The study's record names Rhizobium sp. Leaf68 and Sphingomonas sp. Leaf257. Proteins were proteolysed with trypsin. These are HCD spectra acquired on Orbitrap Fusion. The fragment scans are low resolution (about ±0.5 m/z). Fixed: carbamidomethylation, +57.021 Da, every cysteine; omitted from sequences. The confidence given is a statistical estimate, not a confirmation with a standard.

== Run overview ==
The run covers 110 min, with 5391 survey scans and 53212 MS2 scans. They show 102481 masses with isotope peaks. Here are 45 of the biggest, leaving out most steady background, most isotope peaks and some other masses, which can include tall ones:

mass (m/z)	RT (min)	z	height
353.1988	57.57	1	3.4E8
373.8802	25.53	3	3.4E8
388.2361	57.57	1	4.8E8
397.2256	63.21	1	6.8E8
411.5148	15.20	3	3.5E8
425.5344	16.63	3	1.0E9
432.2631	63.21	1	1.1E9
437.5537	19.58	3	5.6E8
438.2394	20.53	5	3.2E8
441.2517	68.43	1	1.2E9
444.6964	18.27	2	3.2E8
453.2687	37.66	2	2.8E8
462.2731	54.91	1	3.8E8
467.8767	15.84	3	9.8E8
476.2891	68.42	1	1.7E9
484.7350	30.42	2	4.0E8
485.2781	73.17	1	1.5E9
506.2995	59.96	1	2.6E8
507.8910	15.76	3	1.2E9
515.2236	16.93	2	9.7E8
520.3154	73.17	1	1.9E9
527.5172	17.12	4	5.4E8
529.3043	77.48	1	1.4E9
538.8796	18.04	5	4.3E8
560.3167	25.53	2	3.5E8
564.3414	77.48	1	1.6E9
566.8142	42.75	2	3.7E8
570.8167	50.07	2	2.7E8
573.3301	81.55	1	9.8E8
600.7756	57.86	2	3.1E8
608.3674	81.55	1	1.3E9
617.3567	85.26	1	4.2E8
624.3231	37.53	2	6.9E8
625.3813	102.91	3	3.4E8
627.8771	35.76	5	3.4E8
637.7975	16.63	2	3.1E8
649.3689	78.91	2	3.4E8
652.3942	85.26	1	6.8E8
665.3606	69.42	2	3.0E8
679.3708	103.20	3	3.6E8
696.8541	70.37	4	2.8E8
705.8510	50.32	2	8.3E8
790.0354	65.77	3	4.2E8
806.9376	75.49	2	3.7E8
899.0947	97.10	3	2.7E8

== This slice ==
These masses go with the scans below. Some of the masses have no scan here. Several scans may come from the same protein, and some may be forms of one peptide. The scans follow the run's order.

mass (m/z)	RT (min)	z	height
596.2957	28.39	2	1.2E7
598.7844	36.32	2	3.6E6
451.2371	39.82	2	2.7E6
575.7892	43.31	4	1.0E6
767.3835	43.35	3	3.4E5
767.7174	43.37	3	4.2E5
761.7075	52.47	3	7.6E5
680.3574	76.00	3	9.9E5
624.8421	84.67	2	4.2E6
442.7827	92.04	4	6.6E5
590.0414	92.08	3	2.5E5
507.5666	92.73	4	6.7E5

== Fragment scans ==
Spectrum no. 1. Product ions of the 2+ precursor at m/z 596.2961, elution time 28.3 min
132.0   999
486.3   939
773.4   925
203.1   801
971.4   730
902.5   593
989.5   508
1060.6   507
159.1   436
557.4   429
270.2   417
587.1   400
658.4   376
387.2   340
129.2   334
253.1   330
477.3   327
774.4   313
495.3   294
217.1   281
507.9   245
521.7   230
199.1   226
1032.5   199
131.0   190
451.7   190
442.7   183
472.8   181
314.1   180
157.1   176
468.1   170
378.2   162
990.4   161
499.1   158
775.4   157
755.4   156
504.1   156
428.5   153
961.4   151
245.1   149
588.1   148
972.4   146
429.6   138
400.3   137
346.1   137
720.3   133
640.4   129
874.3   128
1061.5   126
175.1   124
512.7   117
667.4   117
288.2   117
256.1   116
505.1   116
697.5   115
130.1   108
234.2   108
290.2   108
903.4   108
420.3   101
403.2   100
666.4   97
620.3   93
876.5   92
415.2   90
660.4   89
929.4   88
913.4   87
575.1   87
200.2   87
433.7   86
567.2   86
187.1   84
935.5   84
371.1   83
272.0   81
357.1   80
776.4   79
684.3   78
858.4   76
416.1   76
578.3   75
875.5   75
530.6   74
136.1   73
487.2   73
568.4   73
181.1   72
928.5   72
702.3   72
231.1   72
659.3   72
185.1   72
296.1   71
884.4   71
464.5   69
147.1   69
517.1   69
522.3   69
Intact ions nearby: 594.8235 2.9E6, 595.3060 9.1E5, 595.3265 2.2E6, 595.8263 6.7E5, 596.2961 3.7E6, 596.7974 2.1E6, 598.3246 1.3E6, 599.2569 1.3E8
Rank 1: IRTGETDESAL 99%
Source protein: Nitrogen regulatory protein P-II (N4G62_09830, A0ABU5LR05, Sphingomonas sanguinis)
Peak annotations:
132.0 y1
185.1 y2-H2O
203.1 y2
253.1 b2-NH3
270.2 b2
290.2 y3
387.2 b7 2+
400.3 a4
557.4 b5
587.1 prec-H2O 2+
640.4 b6-H2O
658.4 b6
659.3 b6 13C
755.4 b7-H2O
773.4 b7
774.4 b7 13C
884.4 b8-H2O
902.5 b8
903.4 b8 13C
971.4 b9-H2O
989.5 b9
990.4 b9 13C
1060.6 b10

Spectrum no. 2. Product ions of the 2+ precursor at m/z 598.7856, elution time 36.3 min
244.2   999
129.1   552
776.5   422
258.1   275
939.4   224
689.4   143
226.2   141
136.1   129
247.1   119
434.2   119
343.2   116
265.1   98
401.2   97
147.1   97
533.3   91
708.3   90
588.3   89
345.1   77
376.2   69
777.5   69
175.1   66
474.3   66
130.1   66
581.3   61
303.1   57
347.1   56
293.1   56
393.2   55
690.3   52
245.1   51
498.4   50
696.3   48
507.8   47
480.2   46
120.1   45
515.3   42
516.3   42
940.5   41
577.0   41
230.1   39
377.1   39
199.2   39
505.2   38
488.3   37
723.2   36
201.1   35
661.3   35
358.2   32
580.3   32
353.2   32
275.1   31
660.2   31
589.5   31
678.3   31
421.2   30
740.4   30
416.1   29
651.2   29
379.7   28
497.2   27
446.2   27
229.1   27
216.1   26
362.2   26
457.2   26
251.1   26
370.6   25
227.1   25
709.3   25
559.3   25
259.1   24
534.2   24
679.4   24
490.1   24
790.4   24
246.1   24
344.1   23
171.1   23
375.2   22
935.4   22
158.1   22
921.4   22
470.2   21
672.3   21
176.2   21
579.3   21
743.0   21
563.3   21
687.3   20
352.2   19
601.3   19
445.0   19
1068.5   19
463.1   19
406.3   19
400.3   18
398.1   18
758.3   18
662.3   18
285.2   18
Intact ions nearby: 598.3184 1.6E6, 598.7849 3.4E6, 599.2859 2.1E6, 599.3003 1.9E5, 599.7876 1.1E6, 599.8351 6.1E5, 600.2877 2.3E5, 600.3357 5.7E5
Rank 1: GAEYSTNMVPK 99%
Source protein: Nitrogen regulatory protein P-II (N4G62_09830, A0ABU5LR05, Sphingomonas sanguinis)
Peak annotations:
129.1 b2
136.1 Y immonium
147.1 y1
226.2 y2-H2O
230.1 a3
244.2 y2
258.1 b3
343.2 y3
393.2 a4
421.2 b4
474.3 y4
480.2 a5
581.3 a6
588.3 y5
589.5 y5 13C
672.3 y6-NH3
689.4 y6
690.3 y6 13C
723.2 b7
776.5 y7
777.5 y7 13C
921.4 y8-H2O
935.4 b9-H2O
939.4 y8
940.5 y8 13C

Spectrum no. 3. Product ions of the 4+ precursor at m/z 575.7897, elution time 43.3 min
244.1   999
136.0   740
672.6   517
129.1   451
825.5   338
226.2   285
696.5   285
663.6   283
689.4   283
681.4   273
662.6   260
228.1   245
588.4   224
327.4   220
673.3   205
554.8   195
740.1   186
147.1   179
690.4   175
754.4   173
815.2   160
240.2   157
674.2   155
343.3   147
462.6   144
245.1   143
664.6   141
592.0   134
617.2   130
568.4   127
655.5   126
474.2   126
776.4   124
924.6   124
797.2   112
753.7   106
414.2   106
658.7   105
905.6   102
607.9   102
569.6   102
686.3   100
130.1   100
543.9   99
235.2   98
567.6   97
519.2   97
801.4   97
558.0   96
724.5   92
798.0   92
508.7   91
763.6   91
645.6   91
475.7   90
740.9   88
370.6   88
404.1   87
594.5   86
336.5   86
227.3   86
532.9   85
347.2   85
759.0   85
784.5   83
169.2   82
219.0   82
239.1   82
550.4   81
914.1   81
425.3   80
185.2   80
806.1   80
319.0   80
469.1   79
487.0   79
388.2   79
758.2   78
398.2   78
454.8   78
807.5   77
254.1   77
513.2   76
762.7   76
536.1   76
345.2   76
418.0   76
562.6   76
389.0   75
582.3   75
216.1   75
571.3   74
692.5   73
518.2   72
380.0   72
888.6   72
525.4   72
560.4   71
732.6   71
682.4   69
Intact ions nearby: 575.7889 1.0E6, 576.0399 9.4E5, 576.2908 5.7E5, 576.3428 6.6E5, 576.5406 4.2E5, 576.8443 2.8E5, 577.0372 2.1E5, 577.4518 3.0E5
Compared with scan 2, the neutral mass is about 1103.57 Da heavier. Shared peaks include that scan's y1, y2, y3, y5, y6 and y7.
Rank 1: QKGQTEIYRGAEYSTNMVPK 98%
Source protein: Nitrogen regulatory protein P-II (N4G62_09830, A0ABU5LR05, Sphingomonas sanguinis)
Peak annotations:
129.1 y1-H2O or b2 2+
136.0 Y immonium
147.1 y1
226.2 y2-H2O
240.2 b2-NH3
244.1 y2
343.3 y3
425.3 b4-NH3
525.4 b5-H2O
588.4 y5
617.2 b11 2+
672.6 b12-H2O 2+ or b6
681.4 b12 2+
689.4 y6
776.4 y7
815.2 y14 2+
914.1 b16 2+

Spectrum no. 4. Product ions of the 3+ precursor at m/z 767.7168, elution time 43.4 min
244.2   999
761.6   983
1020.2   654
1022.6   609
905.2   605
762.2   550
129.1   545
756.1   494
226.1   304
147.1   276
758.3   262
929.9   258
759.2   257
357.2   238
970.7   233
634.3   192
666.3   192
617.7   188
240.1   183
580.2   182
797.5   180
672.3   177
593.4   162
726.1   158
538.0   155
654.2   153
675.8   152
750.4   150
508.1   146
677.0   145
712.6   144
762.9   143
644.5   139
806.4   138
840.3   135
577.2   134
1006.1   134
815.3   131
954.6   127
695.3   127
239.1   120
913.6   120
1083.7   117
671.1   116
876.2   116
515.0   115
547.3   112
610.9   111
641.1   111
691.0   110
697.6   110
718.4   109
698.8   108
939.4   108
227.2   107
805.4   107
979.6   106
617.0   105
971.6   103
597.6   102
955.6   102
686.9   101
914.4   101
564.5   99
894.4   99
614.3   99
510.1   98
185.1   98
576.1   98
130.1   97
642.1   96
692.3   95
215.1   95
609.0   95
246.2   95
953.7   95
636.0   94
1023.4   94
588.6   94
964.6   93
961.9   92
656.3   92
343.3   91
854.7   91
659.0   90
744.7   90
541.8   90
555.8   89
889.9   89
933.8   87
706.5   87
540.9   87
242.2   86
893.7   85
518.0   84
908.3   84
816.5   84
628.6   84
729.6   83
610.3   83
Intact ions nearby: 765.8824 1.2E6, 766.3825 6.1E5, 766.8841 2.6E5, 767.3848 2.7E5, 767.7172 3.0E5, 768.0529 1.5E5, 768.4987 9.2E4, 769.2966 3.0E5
Rank 1: QKGQTEIYRGAEYSTNMVPK via the M+1 peak 99%
Source protein: Nitrogen regulatory protein P-II (N4G62_09830, A0ABU5LR05, Sphingomonas sanguinis)
Peak annotations:
129.1 y1-H2O or b2 2+
147.1 y1
226.1 y2-H2O
244.2 y2
343.3 y3
617.0 b11 2+
761.6 prec-H2O 3+
762.9 b13 2+
905.2 b16-H2O 2+
929.9 y16 2+
939.4 y8
979.6 b17 2+
1020.2 b18-H2O 2+
1022.6 y18 2+

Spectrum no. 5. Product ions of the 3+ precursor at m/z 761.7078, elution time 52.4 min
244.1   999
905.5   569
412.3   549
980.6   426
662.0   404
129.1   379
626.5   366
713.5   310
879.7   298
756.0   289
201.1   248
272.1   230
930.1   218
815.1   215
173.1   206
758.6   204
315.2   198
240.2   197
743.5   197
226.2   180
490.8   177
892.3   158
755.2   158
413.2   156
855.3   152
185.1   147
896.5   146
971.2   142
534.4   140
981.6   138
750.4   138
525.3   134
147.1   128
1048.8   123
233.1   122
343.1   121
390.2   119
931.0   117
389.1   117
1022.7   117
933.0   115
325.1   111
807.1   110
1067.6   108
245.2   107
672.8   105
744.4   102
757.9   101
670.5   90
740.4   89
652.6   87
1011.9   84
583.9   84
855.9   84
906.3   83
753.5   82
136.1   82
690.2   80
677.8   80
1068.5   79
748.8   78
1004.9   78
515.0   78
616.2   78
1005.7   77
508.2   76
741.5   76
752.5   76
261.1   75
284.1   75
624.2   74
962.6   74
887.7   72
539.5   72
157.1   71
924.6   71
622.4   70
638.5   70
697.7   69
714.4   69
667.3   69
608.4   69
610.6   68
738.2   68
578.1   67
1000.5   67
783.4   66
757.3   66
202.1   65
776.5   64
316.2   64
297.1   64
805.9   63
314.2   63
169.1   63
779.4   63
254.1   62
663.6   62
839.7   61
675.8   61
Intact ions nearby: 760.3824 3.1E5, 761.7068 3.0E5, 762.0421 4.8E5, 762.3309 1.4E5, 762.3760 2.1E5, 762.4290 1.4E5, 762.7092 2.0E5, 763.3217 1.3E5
Compared with scan 3, the neutral mass is about 17.03 Da lighter. Recurring here: that scan's y1, y2, y3, y7 and y14 2+. Shifted by that mass, divided by the ion's charge: scan 3's b11 2+ to 608.4, b12 2+ to 672.8, b16 2+ to 905.5.
Rank 1: (-17.03)-QKGQTEIYRGAEYSTNMVPK 99%
Source protein: Nitrogen regulatory protein P-II (N4G62_09830, A0ABU5LR05, Sphingomonas sanguinis)
Peak annotations:
129.1 y1-H2O
136.1 Y immonium
147.1 y1
226.2 y2-H2O
240.2 b2
244.1 y2
297.1 b3
343.1 y3
508.2 b5-H2O
608.4 b11 2+
672.8 b12 2+
713.5 b19 3+
750.4 b7-H2O
756.0 prec-H2O 3+
758.6 y13 2+
776.5 y7
815.1 y14 2+
879.7 y15 2+
896.5 b16-H2O 2+
905.5 b16 2+
930.1 y16 2+
971.2 b17 2+
1022.7 y18 2+

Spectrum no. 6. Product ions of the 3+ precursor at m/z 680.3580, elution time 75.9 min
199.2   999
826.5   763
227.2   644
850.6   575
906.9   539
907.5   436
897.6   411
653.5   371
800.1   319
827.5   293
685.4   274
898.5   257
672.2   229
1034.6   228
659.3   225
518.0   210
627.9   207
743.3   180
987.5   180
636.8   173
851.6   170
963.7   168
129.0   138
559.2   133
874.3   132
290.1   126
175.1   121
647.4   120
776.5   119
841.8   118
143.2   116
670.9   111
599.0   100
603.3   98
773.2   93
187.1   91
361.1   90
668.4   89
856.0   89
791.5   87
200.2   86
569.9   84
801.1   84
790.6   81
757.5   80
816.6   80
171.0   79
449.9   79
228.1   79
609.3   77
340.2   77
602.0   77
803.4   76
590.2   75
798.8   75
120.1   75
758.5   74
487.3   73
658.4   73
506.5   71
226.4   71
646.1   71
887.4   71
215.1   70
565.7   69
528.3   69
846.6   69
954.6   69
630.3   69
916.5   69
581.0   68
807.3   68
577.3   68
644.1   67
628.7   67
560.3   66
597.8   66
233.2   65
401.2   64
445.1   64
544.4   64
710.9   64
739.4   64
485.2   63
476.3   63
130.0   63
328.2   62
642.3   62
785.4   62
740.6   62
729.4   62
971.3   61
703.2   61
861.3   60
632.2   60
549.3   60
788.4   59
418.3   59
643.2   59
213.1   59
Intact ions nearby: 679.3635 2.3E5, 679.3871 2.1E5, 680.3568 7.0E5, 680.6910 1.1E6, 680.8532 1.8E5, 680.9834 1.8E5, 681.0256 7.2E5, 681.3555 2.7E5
Rank 1: ILLTNDDGYHAPGLAALER 99%
Source protein: 5'-nucleotidase SurE (surE, A0A7Y7QS68, Sphingomonas sanguinis)
Peak annotations:
175.1 y1
199.2 a2
227.2 b2
340.2 b3
518.0 y10 2+
559.2 y5
560.3 y5 13C
627.9 y12 2+
672.2 y6
685.4 y13 2+
729.4 y7
743.3 y14 2+
776.5 b15 2+
785.4 b7
800.1 y15 2+
826.5 y8
827.5 y8 13C
850.6 y16 2+
897.6 y9
898.5 y9 13C
906.9 y17 2+
963.7 y18 2+
987.5 b9-H2O
1034.6 y10

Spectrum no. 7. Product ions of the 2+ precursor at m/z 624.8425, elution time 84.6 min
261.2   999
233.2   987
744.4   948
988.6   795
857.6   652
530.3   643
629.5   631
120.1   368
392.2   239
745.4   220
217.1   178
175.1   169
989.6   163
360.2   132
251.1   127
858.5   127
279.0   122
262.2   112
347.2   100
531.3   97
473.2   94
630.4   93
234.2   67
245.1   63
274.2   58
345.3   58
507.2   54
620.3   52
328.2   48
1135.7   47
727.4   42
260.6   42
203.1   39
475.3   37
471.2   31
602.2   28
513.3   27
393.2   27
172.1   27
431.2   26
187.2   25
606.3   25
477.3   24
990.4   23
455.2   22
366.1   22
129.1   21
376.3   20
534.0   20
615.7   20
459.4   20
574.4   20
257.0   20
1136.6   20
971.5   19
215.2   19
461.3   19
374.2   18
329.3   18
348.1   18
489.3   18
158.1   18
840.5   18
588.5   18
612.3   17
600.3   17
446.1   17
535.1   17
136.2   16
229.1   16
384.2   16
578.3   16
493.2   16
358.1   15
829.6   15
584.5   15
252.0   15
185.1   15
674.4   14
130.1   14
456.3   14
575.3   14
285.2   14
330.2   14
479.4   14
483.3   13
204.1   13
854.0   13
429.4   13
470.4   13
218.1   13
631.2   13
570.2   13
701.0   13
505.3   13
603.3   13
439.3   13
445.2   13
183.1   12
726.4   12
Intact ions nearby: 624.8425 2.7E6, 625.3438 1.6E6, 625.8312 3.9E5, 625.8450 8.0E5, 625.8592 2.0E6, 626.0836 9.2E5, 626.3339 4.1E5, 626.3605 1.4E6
Rank 1: IFMLDVGQAVR 99%
Source protein: Nitrogen regulatory protein P-II (N4G62_09830, A0ABU5LR05, Sphingomonas sanguinis)
Peak annotations:
120.1 F immonium
175.1 y1
233.2 a2
261.2 b2
274.2 y2
328.2 y3-NH3
345.3 y3
392.2 b3
393.2 b3 13C
455.2 y4-H2O
473.2 y4
477.3 a4
513.3 y5-NH3
530.3 y5
531.3 y5 13C
602.2 b5-H2O
603.3 b5-H2O 13C
620.3 b5
629.5 y6
630.4 y6 13C
727.4 y7-NH3
744.4 y7
745.4 y7 13C
857.6 y8
858.5 y8 13C
988.6 y9
989.6 y9 13C
1135.7 y10
1136.6 y10 13C

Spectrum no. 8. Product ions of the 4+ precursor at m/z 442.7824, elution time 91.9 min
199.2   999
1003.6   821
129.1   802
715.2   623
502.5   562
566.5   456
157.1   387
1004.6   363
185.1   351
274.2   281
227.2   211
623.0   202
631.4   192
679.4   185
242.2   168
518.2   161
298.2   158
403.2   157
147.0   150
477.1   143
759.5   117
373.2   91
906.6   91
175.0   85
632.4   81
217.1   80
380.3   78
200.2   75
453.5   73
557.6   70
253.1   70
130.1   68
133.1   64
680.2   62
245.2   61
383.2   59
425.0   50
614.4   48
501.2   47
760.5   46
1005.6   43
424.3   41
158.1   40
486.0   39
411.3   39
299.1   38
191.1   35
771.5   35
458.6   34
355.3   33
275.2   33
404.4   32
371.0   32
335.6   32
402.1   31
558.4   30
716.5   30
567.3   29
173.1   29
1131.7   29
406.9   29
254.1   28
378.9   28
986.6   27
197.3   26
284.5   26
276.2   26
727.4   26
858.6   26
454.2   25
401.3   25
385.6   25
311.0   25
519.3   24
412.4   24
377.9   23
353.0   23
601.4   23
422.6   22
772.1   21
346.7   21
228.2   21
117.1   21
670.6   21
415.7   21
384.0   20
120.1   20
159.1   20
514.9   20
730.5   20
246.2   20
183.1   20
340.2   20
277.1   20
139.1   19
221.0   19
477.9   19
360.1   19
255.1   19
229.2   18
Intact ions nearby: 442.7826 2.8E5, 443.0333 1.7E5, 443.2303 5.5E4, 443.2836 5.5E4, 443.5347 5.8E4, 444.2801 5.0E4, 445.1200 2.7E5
Rank 1: LIIAIIKPFKLDEVR 99%
Source protein: Nitrogen regulatory protein P-II (N4G62_09830, A0ABU5LR05, Sphingomonas sanguinis)
Peak annotations:
120.1 F immonium
157.1 y1-H2O
175.0 y1
199.2 a2
227.2 b2
274.2 y2
340.2 b3
403.2 y3
411.3 b4
477.1 y12 3+
501.2 y4-NH3
502.5 y8 2+
518.2 y4
519.3 y4 13C
566.5 y9 2+
623.0 y10 2+
631.4 y5
632.4 y5 13C
679.4 y11 2+
715.2 y12 2+
759.5 y6
760.5 y6 13C
771.5 y13 2+
906.6 y7
1003.6 y8
1004.6 y8 13C
1131.7 y9

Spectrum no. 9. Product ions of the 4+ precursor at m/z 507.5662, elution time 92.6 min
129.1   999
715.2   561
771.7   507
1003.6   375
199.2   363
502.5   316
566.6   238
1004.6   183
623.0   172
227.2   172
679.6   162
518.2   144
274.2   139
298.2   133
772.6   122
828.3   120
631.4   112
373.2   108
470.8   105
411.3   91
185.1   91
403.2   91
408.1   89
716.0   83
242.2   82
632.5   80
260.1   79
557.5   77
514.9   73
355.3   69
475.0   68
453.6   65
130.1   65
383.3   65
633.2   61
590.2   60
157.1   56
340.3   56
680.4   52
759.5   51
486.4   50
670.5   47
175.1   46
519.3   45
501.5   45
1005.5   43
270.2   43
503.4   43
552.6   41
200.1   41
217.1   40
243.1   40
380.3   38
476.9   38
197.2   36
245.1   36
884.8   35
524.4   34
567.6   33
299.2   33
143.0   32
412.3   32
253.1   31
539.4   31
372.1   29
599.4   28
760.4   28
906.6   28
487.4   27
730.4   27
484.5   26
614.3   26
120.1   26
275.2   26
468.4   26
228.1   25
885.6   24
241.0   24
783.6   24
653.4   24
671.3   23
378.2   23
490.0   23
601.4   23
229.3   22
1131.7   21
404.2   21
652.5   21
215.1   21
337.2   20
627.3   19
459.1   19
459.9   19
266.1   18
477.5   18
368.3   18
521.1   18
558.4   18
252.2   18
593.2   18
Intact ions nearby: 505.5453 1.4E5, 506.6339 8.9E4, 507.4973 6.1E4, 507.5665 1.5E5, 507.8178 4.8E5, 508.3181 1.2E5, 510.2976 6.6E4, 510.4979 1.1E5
Against scan 8, this peptide measures about 259.14 Da heavier. The peaks in common include that scan's y8, y8 2+, y9, y9 2+, y10 2+, y11 2+, y12 2+ and y13 2+. Moved by the same mass: scan 8's b2 to 486.4 (b4 here), b3 to 599.4 (b5 here), b4 to 670.5 (b6 here).
Rank 1: MKLIIAIIKPFKLDEVR 99%
Source protein: Nitrogen regulatory protein P-II (N4G62_09830, A0ABU5LR05, Sphingomonas sanguinis)
Peak annotations:
120.1 F immonium
157.1 y1-H2O
175.1 y1
242.2 b2-H2O
260.1 b2
274.2 y2
373.2 b3
403.2 y3
404.2 y3 13C
486.4 b4
502.5 y8 2+
518.2 y4
519.3 y4 13C
566.6 y9 2+
599.4 b5
623.0 y10 2+
631.4 y5
670.5 b6
671.3 b6 13C
679.6 y11 2+
715.2 y12 2+
759.5 y6
760.4 y6 13C
771.7 y13 2+
783.6 b7
828.3 y14 2+
906.6 y7
1003.6 y8
1004.6 y8 13C
1131.7 y9

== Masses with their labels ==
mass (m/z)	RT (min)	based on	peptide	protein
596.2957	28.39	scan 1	IRTGETDESAL	Nitrogen regulatory protein P-II (A0ABU5LR05)
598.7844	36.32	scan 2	GAEYSTNMVPK	Nitrogen regulatory protein P-II (A0ABU5LR05)
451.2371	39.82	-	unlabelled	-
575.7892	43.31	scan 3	QKGQTEIYRGAEYSTNMVPK	Nitrogen regulatory protein P-II (A0ABU5LR05)
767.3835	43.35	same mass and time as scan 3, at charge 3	QKGQTEIYRGAEYSTNMVPK	Nitrogen regulatory protein P-II (A0ABU5LR05)
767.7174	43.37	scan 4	QKGQTEIYRGAEYSTNMVPK via the M+1 peak	Nitrogen regulatory protein P-II (A0ABU5LR05)
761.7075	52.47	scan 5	(-17.03)-QKGQTEIYRGAEYSTNMVPK	Nitrogen regulatory protein P-II (A0ABU5LR05)
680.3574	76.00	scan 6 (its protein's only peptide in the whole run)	ILLTNDDGYHAPGLAALER	surE (rests on one peptide)
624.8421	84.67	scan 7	IFMLDVGQAVR	Nitrogen regulatory protein P-II (A0ABU5LR05)
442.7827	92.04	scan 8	LIIAIIKPFKLDEVR	Nitrogen regulatory protein P-II (A0ABU5LR05)
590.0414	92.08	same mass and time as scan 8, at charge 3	LIIAIIKPFKLDEVR	Nitrogen regulatory protein P-II (A0ABU5LR05)
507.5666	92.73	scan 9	MKLIIAIIKPFKLDEVR	Nitrogen regulatory protein P-II (A0ABU5LR05)

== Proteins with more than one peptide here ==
- Scans 1, 2, 3, 4, 5, 7, 8 and 9: 6 peptides of Nitrogen regulatory protein P-II (N4G62_09830, A0ABU5LR05, Sphingomonas sanguinis). These scans cover residues 1-17, 39-58 and 91-112 of its 112 residues.